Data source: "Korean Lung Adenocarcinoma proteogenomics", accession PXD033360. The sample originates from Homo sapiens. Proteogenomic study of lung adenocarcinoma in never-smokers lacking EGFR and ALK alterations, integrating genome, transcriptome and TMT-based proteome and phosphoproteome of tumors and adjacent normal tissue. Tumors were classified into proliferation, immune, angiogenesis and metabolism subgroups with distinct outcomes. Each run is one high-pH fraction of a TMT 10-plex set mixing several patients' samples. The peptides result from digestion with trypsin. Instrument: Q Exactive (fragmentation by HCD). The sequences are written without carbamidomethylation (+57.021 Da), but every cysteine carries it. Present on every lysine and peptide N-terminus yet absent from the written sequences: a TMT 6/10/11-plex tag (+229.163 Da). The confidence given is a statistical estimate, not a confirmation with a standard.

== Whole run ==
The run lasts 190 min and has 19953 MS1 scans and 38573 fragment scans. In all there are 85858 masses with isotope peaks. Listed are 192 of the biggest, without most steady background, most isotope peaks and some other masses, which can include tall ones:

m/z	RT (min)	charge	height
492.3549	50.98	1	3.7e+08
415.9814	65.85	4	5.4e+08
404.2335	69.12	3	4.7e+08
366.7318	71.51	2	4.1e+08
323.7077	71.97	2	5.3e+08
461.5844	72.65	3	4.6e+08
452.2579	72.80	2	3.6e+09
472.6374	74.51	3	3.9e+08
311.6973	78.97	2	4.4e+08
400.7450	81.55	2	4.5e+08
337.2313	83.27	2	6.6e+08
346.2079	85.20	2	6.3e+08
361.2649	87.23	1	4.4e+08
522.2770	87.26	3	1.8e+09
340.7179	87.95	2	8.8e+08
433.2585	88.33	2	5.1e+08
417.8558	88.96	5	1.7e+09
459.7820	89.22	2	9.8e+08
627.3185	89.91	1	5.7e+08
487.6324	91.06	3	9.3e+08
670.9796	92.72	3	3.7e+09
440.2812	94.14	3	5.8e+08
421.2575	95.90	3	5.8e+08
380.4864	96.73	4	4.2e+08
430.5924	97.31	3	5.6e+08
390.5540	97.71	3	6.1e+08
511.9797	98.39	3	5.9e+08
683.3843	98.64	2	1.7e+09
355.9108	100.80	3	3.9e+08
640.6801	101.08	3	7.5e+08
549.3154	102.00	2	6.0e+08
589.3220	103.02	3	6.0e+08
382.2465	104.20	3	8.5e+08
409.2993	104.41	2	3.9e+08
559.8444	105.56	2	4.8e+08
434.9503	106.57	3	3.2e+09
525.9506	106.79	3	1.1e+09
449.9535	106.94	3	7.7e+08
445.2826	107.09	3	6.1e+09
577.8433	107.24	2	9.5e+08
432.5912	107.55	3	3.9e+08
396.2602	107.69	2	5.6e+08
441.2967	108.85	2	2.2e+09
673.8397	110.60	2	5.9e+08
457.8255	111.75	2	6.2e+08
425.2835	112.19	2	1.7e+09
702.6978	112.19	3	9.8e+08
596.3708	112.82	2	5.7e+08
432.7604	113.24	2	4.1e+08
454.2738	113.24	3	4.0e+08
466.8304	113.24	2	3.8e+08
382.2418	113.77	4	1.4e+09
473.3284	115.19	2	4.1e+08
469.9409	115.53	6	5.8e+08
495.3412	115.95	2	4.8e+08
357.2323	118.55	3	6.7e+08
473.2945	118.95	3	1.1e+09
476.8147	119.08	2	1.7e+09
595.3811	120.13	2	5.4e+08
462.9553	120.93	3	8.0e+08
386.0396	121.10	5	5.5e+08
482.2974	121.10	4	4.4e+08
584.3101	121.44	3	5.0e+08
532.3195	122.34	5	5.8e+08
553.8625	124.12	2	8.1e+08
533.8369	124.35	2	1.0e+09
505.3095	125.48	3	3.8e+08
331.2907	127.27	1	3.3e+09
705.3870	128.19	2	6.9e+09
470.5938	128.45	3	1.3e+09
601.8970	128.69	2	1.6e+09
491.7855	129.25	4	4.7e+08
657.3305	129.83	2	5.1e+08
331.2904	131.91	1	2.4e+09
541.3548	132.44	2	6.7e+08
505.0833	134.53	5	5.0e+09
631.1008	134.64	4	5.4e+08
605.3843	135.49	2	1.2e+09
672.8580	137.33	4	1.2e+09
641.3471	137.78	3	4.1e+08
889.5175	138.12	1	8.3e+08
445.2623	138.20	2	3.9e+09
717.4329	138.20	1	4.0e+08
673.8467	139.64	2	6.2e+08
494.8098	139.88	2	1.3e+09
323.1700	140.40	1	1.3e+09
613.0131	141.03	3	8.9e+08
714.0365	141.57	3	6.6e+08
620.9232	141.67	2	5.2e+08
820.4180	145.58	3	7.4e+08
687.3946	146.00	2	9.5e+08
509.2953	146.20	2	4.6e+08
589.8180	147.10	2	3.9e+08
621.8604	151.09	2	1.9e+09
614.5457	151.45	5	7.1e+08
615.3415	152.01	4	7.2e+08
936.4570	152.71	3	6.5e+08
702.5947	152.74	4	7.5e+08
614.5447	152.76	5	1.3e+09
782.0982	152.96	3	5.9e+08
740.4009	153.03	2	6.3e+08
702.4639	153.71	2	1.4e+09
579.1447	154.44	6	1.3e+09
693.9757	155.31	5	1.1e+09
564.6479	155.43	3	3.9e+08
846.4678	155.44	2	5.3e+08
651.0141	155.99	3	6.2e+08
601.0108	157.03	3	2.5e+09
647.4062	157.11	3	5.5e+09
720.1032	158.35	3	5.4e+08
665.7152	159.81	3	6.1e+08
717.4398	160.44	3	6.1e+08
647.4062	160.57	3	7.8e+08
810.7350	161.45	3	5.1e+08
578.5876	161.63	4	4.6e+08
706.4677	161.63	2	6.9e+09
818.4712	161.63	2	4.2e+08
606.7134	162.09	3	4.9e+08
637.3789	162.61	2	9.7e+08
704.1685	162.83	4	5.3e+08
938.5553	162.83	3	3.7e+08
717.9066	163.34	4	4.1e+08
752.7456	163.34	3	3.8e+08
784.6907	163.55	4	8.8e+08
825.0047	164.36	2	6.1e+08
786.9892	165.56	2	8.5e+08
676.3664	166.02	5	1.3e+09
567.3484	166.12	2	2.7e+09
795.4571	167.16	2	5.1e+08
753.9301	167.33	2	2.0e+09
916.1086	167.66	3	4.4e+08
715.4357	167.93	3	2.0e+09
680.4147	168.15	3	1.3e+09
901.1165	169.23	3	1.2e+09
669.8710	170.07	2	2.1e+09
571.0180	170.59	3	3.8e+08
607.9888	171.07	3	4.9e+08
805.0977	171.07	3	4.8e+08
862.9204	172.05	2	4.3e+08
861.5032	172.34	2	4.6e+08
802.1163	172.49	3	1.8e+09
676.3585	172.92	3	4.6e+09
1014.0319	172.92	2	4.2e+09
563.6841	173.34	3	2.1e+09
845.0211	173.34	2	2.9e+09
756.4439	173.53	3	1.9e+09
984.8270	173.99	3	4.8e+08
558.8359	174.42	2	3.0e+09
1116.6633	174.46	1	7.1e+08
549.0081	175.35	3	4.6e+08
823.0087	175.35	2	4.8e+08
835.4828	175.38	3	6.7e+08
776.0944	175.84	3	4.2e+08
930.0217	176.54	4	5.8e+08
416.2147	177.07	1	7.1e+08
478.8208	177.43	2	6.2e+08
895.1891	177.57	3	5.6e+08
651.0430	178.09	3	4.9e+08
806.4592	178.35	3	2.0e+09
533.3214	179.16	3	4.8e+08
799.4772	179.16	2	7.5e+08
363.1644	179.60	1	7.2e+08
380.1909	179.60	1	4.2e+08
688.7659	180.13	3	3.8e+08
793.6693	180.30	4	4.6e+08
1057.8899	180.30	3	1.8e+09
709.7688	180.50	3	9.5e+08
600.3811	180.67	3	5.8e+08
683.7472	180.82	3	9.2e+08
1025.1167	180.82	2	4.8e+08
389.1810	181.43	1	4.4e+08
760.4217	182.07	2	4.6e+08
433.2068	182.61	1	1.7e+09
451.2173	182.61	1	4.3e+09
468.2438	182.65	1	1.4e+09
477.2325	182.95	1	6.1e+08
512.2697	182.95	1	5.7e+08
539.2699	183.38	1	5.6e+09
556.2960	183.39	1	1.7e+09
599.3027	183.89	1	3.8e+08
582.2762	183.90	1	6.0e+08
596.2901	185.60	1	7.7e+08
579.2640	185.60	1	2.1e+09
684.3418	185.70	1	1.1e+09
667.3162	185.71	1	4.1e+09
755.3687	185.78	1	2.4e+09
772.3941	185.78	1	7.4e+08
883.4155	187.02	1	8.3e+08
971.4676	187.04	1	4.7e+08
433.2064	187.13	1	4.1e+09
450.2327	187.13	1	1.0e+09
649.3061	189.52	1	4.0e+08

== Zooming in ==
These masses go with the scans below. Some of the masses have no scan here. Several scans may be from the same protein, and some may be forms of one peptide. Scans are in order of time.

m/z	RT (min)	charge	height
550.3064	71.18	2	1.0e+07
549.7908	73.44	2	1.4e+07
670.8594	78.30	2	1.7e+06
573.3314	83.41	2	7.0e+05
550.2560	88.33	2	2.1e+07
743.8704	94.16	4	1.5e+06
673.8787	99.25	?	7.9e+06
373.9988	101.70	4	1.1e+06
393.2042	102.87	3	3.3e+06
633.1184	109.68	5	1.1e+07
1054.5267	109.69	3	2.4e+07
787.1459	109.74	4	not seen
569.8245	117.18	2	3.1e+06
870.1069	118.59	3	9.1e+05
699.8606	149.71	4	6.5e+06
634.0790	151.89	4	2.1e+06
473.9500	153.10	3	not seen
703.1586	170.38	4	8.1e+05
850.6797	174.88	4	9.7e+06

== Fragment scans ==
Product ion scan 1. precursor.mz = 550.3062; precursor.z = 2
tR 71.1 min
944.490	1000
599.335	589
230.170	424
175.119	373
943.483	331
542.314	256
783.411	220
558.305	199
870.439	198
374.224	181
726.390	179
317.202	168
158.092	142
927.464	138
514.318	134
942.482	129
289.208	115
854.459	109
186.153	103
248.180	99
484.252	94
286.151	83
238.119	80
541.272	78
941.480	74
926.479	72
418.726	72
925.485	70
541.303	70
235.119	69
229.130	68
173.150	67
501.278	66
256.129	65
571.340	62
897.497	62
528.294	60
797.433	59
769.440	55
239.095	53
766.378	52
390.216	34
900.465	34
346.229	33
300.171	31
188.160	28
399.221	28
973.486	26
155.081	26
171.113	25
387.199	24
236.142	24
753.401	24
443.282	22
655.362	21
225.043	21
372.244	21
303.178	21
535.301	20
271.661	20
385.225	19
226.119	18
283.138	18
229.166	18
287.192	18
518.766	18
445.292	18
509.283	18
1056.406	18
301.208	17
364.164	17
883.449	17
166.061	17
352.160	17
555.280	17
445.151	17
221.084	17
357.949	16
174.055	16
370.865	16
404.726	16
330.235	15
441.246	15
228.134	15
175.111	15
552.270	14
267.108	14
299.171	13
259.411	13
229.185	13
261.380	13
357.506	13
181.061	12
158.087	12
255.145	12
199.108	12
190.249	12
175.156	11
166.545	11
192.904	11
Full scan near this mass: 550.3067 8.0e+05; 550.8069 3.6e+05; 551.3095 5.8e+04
Fragment assignments:
155.08  internal GP
158.09  y1-NH3
171.11  internal PT-CO
175.12  y1
199.11  internal PT
226.12  internal GPA
229.13  y2-NH3
230.17  whole tag
238.12  internal GPT-H2O
256.13  internal GPT
283.14  internal GPAG
286.15  y3-NH3
289.21  a1
303.18  y3
317.20  b1
346.23  a2
374.22  b2
387.20  y4-NH3
443.28  a3
484.25  y5-NH3
501.28  y5
514.32  a4
541.27  y6-NH3
541.30  parent-H2O²⁺
542.31  b4
558.31  y6
571.34  a5
599.34  b5
726.39  y8
766.38  y9-NH3
769.44  a7
783.41  y9
797.43  b7
854.46  b8
Peptide candidates:
1) SGPAGPTGAR	confident, 99%
Source protein: Collagen alpha-1(I) chain (COL1A1, P02452)

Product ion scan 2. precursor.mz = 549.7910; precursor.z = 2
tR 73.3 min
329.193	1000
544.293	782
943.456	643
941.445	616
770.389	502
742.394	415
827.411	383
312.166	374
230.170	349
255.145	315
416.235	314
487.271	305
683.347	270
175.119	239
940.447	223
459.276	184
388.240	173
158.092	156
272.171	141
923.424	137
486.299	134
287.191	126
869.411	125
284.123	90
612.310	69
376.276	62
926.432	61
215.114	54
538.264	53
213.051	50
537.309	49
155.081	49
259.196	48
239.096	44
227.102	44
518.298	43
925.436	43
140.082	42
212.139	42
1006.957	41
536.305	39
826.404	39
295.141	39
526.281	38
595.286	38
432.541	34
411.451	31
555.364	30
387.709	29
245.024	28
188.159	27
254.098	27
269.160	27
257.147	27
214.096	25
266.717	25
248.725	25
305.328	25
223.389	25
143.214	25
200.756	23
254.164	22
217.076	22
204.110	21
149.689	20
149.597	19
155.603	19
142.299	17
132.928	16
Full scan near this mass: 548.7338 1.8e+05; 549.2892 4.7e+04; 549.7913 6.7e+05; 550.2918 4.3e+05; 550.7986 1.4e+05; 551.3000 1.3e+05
Fragment assignments:
155.08  internal GP
158.09  y1-NH3
175.12  y1
227.10  internal PQ(deam)
230.17  whole tag
255.15  y2-NH3
259.20  a1
272.17  y2
284.12  internal GPQ(deam)
287.19  b1
312.17  y3-NH3
329.19  y3
388.24  a2
416.24  b2
459.28  a3
487.27  b3
526.28  b4-H2O
538.26  y5-NH3
544.29  b4
595.29  y6-NH3
612.31  y6
683.35  y7
742.39  a6
770.39  b6
827.41  b7
Peptide candidates:
1) GEAGPQ(deam)GPR	confident, 99%
Source protein: Collagen alpha-1(I) chain (COL1A1, P02452)

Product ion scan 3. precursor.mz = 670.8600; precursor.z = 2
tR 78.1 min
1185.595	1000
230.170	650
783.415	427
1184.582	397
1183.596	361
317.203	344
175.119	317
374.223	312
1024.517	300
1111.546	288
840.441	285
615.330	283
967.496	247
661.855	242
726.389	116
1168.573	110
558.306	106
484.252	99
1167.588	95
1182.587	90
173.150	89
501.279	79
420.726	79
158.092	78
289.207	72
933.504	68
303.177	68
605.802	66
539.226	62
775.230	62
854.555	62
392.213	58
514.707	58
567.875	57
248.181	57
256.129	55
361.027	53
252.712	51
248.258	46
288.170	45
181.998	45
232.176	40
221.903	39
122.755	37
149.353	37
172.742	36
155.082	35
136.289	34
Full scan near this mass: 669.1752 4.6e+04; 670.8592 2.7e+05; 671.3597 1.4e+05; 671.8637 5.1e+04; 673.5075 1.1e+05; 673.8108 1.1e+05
Relative to scan 1, the neutral mass is about 241.11 Da heavier. Shared peaks include scan 1's b1, b2, y1, y3, y5 and y8. Moved by the same mass: scan 1's b4 to 783.42 (b7 here), b5 to 840.44 (b8 here), y9 to 1024.52 (y12 here).
Fragment assignments:
155.08  internal GP
158.09  y1-NH3
175.12  y1
230.17  whole tag
256.13  internal GPT
289.21  a1
303.18  y3
317.20  b1
374.22  b2
392.21  y9²⁺
484.25  y11²⁺
501.28  y5
558.31  b4
615.33  b5
661.86  parent-H2O²⁺
726.39  y8
783.42  b7
840.44  b8
967.50  y11
1024.52  y12
Peptide candidates:
1) SGPSGPAGPTGAR	confident, 99%
Source protein: Collagen alpha-1(I) chain (COL1A1, P02452)

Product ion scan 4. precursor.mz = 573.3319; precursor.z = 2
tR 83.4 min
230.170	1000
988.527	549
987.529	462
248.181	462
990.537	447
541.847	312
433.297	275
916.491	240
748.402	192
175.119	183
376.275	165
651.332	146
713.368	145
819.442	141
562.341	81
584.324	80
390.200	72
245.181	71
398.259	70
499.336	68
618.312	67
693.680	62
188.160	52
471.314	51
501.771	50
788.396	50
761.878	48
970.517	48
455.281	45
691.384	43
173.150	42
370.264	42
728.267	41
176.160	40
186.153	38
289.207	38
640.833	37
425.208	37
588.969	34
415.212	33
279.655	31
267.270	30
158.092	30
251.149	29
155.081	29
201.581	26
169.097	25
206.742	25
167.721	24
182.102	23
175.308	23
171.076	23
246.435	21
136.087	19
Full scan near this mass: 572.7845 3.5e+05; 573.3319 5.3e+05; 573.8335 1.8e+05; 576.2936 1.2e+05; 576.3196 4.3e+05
Fragment assignments:
230.17  whole tag
370.26  a2
376.28  y1
398.26  b2
433.30  y2
455.28  b3
562.34  y3
584.32  b4
691.38  y4
713.37  b5
748.40  y5
819.44  y6
Peptide candidates:
1) PAGEEGK	confident, 99%
Source protein: Collagen alpha-1(I) chain (COL1A1, P02452) (or a close relative)

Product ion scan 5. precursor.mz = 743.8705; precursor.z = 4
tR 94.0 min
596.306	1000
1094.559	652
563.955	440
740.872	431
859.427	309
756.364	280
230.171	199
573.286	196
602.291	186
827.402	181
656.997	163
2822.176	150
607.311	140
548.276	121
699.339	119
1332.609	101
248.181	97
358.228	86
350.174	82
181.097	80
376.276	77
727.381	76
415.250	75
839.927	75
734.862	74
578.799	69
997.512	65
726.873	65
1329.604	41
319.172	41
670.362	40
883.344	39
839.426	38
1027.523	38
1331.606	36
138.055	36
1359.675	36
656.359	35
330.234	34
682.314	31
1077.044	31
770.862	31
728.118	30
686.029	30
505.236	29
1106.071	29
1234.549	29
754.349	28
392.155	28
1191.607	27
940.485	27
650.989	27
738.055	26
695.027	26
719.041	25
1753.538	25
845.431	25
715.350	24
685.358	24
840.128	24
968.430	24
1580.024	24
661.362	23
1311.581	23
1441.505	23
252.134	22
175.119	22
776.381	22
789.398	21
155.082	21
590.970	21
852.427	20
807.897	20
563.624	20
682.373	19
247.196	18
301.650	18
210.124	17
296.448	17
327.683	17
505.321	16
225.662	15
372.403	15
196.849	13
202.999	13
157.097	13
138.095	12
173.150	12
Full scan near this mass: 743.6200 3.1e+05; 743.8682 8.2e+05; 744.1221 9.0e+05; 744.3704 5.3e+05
Fragment assignments:
155.08  internal GP
175.12  y1
230.17  whole tag
252.13  internal GPP
301.65  y6²⁺
319.17  y3
330.23  a1
350.17  y7²⁺
358.23  b1
415.25  b2
505.24  y5
578.80  b10²⁺
596.31  y13²⁺
602.29  y6
607.31  b11²⁺
656.36  b5
682.31  y7-NH3
699.34  y7
740.87  b14²⁺
756.36  y8
789.40  b15²⁺
827.40  y9
940.49  y10
997.51  y11
1094.56  y12
1191.61  y13
Peptide candidates:
1) QGPSGASGERGPP(ox)GPM(ox)GPPGLAGPPGESGR	leaning, 70%
Source protein: Collagen alpha-1(I) chain (COL1A1, P02452), if the peptide is right

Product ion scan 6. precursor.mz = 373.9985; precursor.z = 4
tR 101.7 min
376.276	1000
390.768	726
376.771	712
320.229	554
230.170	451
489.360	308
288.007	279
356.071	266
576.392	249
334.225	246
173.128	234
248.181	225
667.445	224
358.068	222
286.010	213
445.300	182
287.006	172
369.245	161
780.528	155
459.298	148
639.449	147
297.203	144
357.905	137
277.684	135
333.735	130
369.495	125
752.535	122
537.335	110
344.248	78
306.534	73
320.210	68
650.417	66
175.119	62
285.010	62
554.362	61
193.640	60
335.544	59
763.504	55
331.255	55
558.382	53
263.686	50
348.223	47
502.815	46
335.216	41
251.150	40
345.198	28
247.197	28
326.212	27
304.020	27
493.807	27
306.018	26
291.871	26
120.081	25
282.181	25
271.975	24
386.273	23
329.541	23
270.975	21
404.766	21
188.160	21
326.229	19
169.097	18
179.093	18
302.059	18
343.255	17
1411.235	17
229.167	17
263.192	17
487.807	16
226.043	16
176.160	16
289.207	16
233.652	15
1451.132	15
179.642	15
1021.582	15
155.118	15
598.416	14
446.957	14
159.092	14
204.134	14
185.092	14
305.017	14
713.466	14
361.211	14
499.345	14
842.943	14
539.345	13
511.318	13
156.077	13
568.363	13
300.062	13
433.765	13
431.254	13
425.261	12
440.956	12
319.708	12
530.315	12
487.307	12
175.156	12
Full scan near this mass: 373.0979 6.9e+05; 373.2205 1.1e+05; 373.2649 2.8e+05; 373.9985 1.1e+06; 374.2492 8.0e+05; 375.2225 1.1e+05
Fragment assignments:
169.10  internal PA
193.64  b1²⁺
230.17  whole tag
233.65  b2-NH3²⁺
251.15  internal LH
277.68  b3²⁺
282.18  internal PAI
306.53  b6³⁺
334.23  b4²⁺
335.54  b7³⁺
348.22  y4-H2O²⁺
369.50  parent-H2O⁴⁺
376.28  y1
386.27  b1
390.77  b5²⁺
404.77  y5-H2O²⁺
459.30  b6²⁺
489.36  y2
493.81  b7-H2O²⁺
502.82  b7²⁺
537.34  b3-NH3
554.36  b3
558.38  y3-H2O
576.39  y3
639.45  a4
650.42  b4-NH3
667.45  b4
752.54  a5
763.50  b5-NH3
780.53  b5
Peptide candidates:
1) RPAILHSLK	confident, 99%
Source protein: Syntaxin-binding protein 5 (STXBP5, Q5T5C0) (or a close relative)

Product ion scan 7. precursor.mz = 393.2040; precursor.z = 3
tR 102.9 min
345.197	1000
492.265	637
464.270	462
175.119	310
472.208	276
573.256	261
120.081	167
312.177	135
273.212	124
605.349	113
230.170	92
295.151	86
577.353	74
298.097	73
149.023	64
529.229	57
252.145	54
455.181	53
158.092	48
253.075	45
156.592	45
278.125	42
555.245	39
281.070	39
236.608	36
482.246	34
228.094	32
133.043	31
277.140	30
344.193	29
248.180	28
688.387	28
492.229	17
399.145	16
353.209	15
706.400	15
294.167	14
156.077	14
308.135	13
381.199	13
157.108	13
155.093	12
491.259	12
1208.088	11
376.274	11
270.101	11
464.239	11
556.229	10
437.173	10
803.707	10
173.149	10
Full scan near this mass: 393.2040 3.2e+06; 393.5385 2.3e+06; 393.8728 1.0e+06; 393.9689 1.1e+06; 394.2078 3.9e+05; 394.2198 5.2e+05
Fragment assignments:
120.08  immonium F
133.04  immonium C(cam)
156.59  y2²⁺
157.11  y1-H2O
158.09  y1-NH3
175.12  y1
228.09  y3-NH3²⁺
230.17  whole tag
236.61  y3²⁺
270.10  internal CH-CO
278.13  y4-H2O²⁺
294.17  y2-H2O
295.15  y2-NH3
298.10  internal CH
312.18  y2
345.20  b1
399.15  internal TCH
455.18  y3-NH3
464.27  a2
472.21  y3
492.27  b2
555.25  y4-H2O
556.23  y4-NH3
573.26  y4
577.35  a3
605.35  b3
688.39  b4-H2O
706.40  b4
Peptide candidates:
1) DFLTCHR	confident, 99%
Source protein: CD177 antigen (CD177, Q8N6Q3)

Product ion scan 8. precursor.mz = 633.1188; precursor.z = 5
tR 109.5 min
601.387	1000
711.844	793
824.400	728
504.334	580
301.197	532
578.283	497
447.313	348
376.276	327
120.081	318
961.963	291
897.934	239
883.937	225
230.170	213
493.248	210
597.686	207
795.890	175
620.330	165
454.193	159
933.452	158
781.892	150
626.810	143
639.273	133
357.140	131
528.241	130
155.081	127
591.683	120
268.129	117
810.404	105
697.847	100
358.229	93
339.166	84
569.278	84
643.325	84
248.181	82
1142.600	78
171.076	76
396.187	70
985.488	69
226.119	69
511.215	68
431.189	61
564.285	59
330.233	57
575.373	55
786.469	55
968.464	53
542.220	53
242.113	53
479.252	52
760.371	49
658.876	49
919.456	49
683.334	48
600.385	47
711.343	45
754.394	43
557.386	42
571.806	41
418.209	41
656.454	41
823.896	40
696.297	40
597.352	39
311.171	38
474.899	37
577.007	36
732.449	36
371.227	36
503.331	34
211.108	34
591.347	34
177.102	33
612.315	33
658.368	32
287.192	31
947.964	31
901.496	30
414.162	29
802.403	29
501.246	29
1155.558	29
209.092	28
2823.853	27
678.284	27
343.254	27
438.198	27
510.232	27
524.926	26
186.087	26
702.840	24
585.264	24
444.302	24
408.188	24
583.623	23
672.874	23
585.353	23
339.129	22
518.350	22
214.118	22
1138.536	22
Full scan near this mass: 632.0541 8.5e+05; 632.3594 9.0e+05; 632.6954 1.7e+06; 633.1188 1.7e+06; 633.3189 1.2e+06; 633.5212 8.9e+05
Fragment assignments:
120.08  immonium F
155.08  internal GP
171.08  internal P(ox)G
186.09  internal GQ
211.11  internal PP(ox)
226.12  internal QP
230.17  whole tag
242.11  internal AP(ox)G
268.13  internal P(ox)GP
287.19  b1
301.20  y4²⁺
330.23  a2
339.17  internal P(ox)GPA
357.14  internal AP(ox)GD
358.23  b2
376.28  y1
396.19  internal P(ox)GPAG
414.16  internal P(ox)GADG
438.20  internal P(ox)GPP(ox)G
447.31  y2
454.19  internal PP(ox)GAD
493.25  b8²⁺
501.25  internal PAGFAG
504.33  y3
511.22  internal PP(ox)GADG
542.22  internal P(ox)GADGQ
569.28  b10-H2O²⁺
571.81  y10²⁺
578.28  b10²⁺
601.39  y4
620.33  y11²⁺
626.81  b11²⁺
643.33  b5
683.33  b12²⁺
702.84  b13-H2O²⁺
711.84  b13²⁺
760.37  b14²⁺
786.47  y6
795.89  b15²⁺
824.40  b16²⁺
897.93  b17²⁺
901.50  y7
933.45  b18²⁺
961.96  b19²⁺
968.46  b8-NH3
985.49  b8
1138.54  b10-NH3
1142.60  y10
1155.56  b10
Peptide candidates:
1) GAP(ox)GDRGEP(ox)GPP(ox)GPAGFAGPP(ox)GADGQPGAK	leaning, 70%
Source protein: Collagen alpha-1(I) chain (COL1A1, P02452), if the peptide is right

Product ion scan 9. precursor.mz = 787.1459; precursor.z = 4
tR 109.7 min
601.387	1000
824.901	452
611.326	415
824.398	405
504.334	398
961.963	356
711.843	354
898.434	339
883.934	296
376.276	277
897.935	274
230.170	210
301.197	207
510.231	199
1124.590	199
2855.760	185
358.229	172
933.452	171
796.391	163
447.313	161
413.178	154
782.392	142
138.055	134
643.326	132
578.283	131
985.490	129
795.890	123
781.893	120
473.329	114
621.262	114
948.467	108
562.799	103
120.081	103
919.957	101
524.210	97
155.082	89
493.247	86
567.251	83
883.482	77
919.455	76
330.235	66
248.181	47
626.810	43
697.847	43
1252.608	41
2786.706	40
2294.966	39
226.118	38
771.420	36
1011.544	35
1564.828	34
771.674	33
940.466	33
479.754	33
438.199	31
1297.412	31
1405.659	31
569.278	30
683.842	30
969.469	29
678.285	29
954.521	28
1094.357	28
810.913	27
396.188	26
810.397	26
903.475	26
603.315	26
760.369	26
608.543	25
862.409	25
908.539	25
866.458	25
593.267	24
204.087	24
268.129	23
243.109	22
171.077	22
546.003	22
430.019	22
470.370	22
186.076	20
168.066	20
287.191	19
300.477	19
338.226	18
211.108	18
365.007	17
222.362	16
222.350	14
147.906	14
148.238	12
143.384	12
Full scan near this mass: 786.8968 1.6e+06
Fragment assignments:
120.08  immonium F
155.08  internal GP
171.08  internal P(ox)G
211.11  internal PP(ox)
226.12  internal QP
230.17  whole tag
268.13  internal P(ox)GP
287.19  b1
301.20  y4²⁺
330.24  a2
358.23  b2
376.28  y1
396.19  internal P(ox)GPAG
438.20  internal P(ox)GPP(ox)G
447.31  y2
493.25  b8²⁺
504.33  y3
569.28  b10-H2O²⁺
578.28  b10²⁺
601.39  y4
626.81  b11²⁺
643.33  b5
697.85  y28⁴⁺
711.84  b13²⁺
760.37  b14²⁺
782.39  b6-NH3
795.89  b15²⁺
796.39  b15²⁺ iso1
824.40  b16²⁺
824.90  b16²⁺ iso1
883.48  y7-H2O
897.94  b17²⁺
898.43  b17²⁺ iso1
933.45  b18²⁺
954.52  y8-H2O
961.96  b19²⁺
985.49  b8
1011.54  y9-H2O
1252.61  b11
1405.66  b13-NH3
Peptide candidates:
1) GAP(ox)GDRGEP(ox)GPP(ox)GPAGFAGPPGADGQPGAK	leaning, 70%
Source protein: Collagen alpha-1(I) chain (COL1A1, P02452), if the peptide is right

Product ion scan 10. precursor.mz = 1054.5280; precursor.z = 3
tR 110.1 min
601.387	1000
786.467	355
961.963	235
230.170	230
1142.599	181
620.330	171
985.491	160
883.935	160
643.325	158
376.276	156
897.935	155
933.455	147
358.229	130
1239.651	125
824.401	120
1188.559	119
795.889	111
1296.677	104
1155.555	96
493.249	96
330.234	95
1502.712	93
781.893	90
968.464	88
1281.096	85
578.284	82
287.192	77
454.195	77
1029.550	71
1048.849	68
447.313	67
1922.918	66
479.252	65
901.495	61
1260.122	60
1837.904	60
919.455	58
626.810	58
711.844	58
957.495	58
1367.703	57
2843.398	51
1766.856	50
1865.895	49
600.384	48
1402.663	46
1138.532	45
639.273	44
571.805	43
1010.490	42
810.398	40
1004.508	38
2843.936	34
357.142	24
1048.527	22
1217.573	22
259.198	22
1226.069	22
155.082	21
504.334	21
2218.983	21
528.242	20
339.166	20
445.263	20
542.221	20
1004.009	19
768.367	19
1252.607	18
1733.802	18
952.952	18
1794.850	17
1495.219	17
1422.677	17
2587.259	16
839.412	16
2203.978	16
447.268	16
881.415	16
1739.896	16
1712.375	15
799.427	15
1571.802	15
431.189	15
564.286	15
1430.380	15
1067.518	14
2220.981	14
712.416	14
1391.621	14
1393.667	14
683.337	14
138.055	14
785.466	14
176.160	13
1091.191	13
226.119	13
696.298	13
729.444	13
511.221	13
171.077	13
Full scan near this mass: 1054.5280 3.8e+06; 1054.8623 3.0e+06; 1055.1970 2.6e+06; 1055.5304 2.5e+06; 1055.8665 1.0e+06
Fragment assignments:
155.08  internal GP
171.08  internal P(ox)G
226.12  internal QP
230.17  whole tag
259.20  a1
287.19  b1
330.23  a2
339.17  internal P(ox)GPA
357.14  internal AP(ox)GD
358.23  b2
376.28  y1
447.31  y2
454.20  internal PP(ox)GAD
493.25  b8²⁺
504.33  y3
542.22  internal P(ox)GADGQ
571.81  y10²⁺
578.28  b10²⁺
601.39  y4
620.33  y11²⁺
626.81  b11²⁺
643.33  b5
683.34  b12²⁺
711.84  b13²⁺
712.42  y5-NH3
729.44  y5
786.47  y6
795.89  b15²⁺
799.43  b6
824.40  b16²⁺
897.94  b17²⁺
901.50  y7
933.46  b18²⁺
952.95  b19-H2O²⁺
957.50  a8
961.96  b19²⁺
968.46  b8-NH3
985.49  b8
1004.01  y20²⁺
1004.51  y20²⁺ iso1
1010.49  b20²⁺
1029.55  y9
1048.53  parent-H2O³⁺
1048.85  parent-NH3³⁺
1138.53  b10-NH3
1142.60  y10
1155.56  b10
1188.56  b24²⁺
1239.65  y11
1252.61  b11
1260.12  y25²⁺
1281.10  b26²⁺
1296.68  y12
1367.70  y13
1402.66  y28²⁺
1422.68  b13
1502.71  b14-NH3
1571.80  y15
1739.90  y17
1766.86  a17
1794.85  b17
1837.90  a18
1865.90  b18
1922.92  b19
Peptide candidates:
1) GAP(ox)GDRGEP(ox)GPP(ox)GPAGFAGPP(ox)GADGQPGAK	leaning, 70%
Source protein: Collagen alpha-1(I) chain (COL1A1, P02452), if the peptide is right

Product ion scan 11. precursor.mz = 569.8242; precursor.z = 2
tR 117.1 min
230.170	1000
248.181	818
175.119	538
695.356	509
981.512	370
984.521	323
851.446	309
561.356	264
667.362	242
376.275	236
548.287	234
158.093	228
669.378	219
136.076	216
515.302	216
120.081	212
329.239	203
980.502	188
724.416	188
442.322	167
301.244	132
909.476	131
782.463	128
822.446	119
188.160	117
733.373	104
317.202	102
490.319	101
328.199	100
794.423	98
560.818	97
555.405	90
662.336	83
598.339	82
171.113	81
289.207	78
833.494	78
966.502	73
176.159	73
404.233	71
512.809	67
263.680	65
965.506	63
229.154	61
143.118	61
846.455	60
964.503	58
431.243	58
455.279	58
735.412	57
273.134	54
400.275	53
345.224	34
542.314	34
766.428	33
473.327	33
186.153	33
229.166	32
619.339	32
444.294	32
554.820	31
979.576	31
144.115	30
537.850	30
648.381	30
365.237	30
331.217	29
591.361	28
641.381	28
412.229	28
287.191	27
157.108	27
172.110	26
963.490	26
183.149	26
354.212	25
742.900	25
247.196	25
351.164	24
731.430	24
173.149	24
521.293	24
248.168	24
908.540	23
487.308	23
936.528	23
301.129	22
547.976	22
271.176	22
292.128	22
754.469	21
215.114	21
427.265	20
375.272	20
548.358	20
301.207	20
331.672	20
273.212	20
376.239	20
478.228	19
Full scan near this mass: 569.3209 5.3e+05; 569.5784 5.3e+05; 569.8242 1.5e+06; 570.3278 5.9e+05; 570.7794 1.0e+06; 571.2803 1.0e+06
Fragment assignments:
120.08  immonium F
157.11  y1-H2O
158.09  y1-NH3
175.12  y1
230.17  whole tag
271.18  y2-NH3
289.21  a1
292.13  internal SGF
317.20  b1
328.20  y3-NH3
345.22  y3
376.24  a2
404.23  b2
427.27  y4-NH3
444.29  y4
548.29  b4
560.82  parent-H2O²⁺
591.36  y5
648.38  y6
667.36  a5
695.36  b5
735.41  y7
766.43  a6
794.42  b6
822.45  y8
851.45  b7
Peptide candidates:
1) SSSGFVGLR	confident, 99%
Source protein: Ubiquitin carboxyl-terminal hydrolase 24 (USP24, Q9UPU5)

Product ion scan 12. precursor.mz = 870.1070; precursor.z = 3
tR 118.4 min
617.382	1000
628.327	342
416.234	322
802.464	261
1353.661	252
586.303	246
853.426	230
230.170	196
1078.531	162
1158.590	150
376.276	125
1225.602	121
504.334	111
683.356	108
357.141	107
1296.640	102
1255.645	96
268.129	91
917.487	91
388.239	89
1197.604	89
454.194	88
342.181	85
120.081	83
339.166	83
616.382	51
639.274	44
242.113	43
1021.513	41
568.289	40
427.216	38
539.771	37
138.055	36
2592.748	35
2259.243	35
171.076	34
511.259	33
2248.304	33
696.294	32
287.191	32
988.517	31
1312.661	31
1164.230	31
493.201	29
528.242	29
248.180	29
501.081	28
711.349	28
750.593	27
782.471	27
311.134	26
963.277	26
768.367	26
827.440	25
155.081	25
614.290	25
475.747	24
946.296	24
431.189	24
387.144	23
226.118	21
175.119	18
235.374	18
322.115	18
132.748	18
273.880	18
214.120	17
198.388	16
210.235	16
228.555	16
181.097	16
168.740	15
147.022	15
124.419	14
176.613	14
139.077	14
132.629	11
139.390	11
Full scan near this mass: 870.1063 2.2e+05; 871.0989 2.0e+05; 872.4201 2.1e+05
Fragment assignments:
120.08  immonium F
155.08  internal GP
171.08  internal P(ox)G
214.12  internal QP(ox)-CO
226.12  internal GPA
230.17  whole tag
242.11  internal QP(ox)
268.13  internal P(ox)GP
287.19  b1
339.17  internal P(ox)GPA
357.14  internal P(ox)GAD
376.28  y1
388.24  a2
416.23  b2
454.19  internal PP(ox)GAD
504.33  y3
568.29  b4-H2O
586.30  b4
617.38  y4
628.33  y11²⁺
683.36  b5
802.46  y6
853.43  b7
917.49  y7
988.52  y8
1021.51  b9
1078.53  b10
1158.59  y10
1197.60  a11
1225.60  b11
1255.65  y11
1296.64  b12
1312.66  y12
1353.66  b13
Peptide candidates:
1) GEP(ox)GPP(ox)GPAGFAGPP(ox)GADGQP(ox)GAK	leaning, 75%
Source protein: Collagen alpha-1(I) chain (COL1A1, P02452), if the peptide is right

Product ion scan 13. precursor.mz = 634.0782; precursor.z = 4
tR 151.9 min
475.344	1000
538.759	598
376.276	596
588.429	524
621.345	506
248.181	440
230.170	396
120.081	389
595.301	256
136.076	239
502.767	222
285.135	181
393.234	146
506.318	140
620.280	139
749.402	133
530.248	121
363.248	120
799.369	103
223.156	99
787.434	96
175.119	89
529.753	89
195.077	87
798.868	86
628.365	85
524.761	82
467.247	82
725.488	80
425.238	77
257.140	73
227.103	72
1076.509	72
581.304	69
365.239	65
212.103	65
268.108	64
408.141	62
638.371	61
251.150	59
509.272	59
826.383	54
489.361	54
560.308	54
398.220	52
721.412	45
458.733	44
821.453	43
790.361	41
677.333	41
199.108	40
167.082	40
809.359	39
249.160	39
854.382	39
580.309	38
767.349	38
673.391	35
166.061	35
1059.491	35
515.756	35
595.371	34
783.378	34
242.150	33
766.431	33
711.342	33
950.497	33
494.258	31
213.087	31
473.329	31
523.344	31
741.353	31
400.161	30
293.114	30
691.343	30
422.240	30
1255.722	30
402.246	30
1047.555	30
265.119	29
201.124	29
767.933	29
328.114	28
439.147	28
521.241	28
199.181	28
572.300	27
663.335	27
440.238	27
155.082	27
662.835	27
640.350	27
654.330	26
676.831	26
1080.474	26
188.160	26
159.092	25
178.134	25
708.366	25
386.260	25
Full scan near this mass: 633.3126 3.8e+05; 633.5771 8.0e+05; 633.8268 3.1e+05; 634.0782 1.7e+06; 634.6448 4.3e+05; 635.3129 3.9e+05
Fragment assignments:
120.08  immonium F
136.08  immonium Y
223.16  internal HI-CO
230.17  whole tag
251.15  internal HI
257.14  internal FH-CO
265.12  internal YE-CO
285.14  internal FH
293.11  internal YE
363.25  y4²⁺
365.24  a1
376.28  y1
393.23  b1
398.22  internal FHI
400.16  internal DFH
408.14  internal YED
475.34  y2
506.32  b2
588.43  y3
595.30  y12³⁺
621.35  b3
640.35  y8²⁺
721.41  a4
725.49  y4
749.40  b4
1076.51  b7-CH4SO
Peptide candidates:
1) YLDQM(ox)EDLYEDFHIVK with an M+1 precursor	fairly confident, 90%
Source protein: ATPase GET3 (GET3, O43681)

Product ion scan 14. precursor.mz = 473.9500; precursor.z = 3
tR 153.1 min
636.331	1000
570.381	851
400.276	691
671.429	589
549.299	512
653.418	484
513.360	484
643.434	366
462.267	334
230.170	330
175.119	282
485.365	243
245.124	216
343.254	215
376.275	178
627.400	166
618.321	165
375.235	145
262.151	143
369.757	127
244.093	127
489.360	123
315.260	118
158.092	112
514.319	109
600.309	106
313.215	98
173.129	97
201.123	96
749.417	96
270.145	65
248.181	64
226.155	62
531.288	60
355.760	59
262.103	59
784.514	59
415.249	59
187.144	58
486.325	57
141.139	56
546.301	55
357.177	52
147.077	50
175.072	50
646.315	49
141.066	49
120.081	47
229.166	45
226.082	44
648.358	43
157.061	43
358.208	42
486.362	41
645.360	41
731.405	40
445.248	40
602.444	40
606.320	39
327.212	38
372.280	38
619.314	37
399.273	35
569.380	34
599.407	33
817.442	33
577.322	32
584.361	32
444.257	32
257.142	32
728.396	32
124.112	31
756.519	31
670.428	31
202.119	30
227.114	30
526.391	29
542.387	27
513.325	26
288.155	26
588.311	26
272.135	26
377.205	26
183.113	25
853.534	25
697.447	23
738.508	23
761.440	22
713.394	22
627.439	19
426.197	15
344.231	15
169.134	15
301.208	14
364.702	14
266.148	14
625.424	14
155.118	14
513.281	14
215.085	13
Fragment assignments:
147.08  internal SS-CO
157.06  internal SS-H2O
158.09  y1-NH3
173.13  internal LS-CO
175.07  internal SS
175.12  y1
183.11  internal LS-H2O
201.12  internal LS
230.17  whole tag
244.09  internal SSS-H2O
245.12  y2-NH3
262.10  internal SSS
262.15  y2
266.15  y5-H2O²⁺
270.15  internal LSS-H2O
288.16  internal LSS
315.26  a1
343.25  b1
358.21  y3-NH3
372.28  a2
375.24  y3
400.28  b2
444.26  y4-H2O
462.27  y4
485.37  a3
513.36  b3
531.29  y5-H2O
542.39  a4
549.30  y5
570.38  b4
618.32  y6-H2O
636.33  y6
643.43  a5
653.42  b5-H2O
671.43  b5
731.41  y7-H2O
749.42  y7
756.52  a6
784.51  b6
853.53  b7-H2O
Peptide candidates:
1) LGLGTLSSSLSR	confident, 99%
Source protein: Myotubularin-related protein 5 (SBF1, O95248)

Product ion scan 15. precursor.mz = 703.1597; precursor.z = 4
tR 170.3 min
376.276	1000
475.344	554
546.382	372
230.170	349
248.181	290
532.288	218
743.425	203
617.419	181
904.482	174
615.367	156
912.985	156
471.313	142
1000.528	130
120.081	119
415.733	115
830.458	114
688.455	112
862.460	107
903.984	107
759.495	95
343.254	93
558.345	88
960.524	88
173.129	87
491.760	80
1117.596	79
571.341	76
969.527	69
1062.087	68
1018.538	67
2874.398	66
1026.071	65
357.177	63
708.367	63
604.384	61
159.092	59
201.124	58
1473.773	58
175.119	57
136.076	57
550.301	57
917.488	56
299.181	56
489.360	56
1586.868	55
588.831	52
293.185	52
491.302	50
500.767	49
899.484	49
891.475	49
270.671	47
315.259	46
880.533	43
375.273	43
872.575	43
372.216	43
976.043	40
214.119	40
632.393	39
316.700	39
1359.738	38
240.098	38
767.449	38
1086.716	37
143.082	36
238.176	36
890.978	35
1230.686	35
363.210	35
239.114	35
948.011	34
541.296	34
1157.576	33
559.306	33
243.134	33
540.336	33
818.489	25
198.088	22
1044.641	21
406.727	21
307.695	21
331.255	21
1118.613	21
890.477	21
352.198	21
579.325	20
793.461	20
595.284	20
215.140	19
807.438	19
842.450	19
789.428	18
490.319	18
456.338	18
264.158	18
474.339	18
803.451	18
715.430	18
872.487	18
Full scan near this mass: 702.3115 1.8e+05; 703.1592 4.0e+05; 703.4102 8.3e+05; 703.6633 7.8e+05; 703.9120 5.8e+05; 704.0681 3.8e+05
Fragment assignments:
143.08  internal AA
173.13  internal TV-CO
201.12  internal TV
214.12  internal AAA
215.14  internal TI
230.17  whole tag
238.18  y2²⁺
239.11  internal HT
243.13  internal IE
315.26  a1
343.25  b1
352.20  internal IHT
357.18  internal IEN
376.28  y1
471.31  b2
475.34  y2
540.34  b3-H2O
546.38  y3
558.35  b3
615.37  b4
617.42  y4
688.46  y5
715.43  a5
743.43  b5
759.50  y6
830.46  b6
862.46  b14²⁺
872.58  y7
899.48  b7-H2O
903.98  b15-H2O²⁺
904.48  b15-H2O²⁺ iso1
912.99  b15²⁺
917.49  b7
960.52  b16-H2O²⁺
969.53  b16²⁺
1000.53  b8-H2O
1018.54  b8
1026.07  b17²⁺
1086.72  y9
1117.60  b9
1230.69  b10
1359.74  b11
1473.77  b12
1586.87  b13
Peptide candidates:
1) IQSGQSSTVIENIHTIIAAAAVK	confident, 99%
Source protein: Ubiquitin carboxyl-terminal hydrolase 24 (USP24, Q9UPU5)

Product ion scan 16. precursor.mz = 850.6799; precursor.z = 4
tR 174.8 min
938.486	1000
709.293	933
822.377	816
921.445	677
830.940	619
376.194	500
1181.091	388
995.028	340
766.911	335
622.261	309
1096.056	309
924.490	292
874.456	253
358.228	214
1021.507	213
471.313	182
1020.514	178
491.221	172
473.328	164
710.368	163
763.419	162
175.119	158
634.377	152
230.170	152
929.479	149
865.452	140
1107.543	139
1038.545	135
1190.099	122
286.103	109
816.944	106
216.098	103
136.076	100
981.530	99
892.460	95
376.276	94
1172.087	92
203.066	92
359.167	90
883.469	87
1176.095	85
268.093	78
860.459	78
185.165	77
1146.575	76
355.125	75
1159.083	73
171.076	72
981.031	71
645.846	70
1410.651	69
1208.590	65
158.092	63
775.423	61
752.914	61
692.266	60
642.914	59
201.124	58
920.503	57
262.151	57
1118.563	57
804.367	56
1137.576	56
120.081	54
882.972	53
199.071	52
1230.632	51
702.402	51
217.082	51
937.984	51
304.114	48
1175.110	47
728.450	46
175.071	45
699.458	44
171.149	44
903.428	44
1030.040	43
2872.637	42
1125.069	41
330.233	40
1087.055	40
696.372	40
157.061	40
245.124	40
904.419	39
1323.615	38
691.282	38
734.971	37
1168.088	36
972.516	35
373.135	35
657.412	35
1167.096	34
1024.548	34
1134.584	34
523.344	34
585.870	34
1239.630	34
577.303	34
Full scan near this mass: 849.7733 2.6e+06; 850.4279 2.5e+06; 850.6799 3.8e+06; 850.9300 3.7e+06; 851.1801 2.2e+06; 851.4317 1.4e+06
Fragment assignments: none
Peptide candidates: not identified

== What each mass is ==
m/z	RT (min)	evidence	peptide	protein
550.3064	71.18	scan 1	SGPAGPTGAR	COL1A1
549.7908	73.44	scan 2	GEAGPQ(deam)GPR	COL1A1
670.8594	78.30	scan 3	SGPSGPAGPTGAR	COL1A1
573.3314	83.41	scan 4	PAGEEGK	COL1A1 (or a close relative)
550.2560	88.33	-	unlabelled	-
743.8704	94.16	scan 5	QGPSGASGERGPP(ox)GPM(ox)GPPGLAGPPGESGR (uncertain)	COL1A1, if the peptide is right
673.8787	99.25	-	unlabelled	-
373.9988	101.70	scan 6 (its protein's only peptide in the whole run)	RPAILHSLK	STXBP5 (or a close relative) (rests on one peptide)
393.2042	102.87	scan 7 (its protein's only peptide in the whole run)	DFLTCHR	CD177 (rests on one peptide)
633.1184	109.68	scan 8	GAP(ox)GDRGEP(ox)GPP(ox)GPAGFAGPP(ox)GADGQPGAK (uncertain)	COL1A1, if the peptide is right
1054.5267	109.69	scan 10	GAP(ox)GDRGEP(ox)GPP(ox)GPAGFAGPP(ox)GADGQPGAK (uncertain)	COL1A1, if the peptide is right
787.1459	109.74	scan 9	GAP(ox)GDRGEP(ox)GPP(ox)GPAGFAGPPGADGQPGAK (uncertain)	COL1A1, if the peptide is right
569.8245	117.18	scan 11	SSSGFVGLR	USP24
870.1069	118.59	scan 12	GEP(ox)GPP(ox)GPAGFAGPP(ox)GADGQP(ox)GAK (uncertain)	COL1A1, if the peptide is right
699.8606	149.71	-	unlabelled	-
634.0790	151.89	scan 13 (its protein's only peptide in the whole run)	YLDQM(ox)EDLYEDFHIVK with an M+1 precursor	GET3 (rests on one peptide)
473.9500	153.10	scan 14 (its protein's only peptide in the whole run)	LGLGTLSSSLSR	SBF1 (rests on one peptide)
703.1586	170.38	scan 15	IQSGQSSTVIENIHTIIAAAAVK	USP24
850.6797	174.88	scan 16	unlabelled	-

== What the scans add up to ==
- Scans 1, 2, 3 and 4: 4 peptides of Collagen alpha-1(I) chain (COL1A1, P02452). These scans cover residues 353-361, 462-468 and 784-796 of its 1464 residues. 1 of the peptides could also come from a close relative. Scans 5, 8, 9, 10 and 12 may belong here too.
- Scans 11 and 15: 2 peptides of Ubiquitin carboxyl-terminal hydrolase 24 (USP24, Q9UPU5). These scans cover residues 481-503 and 1684-1692 of its 2620 residues.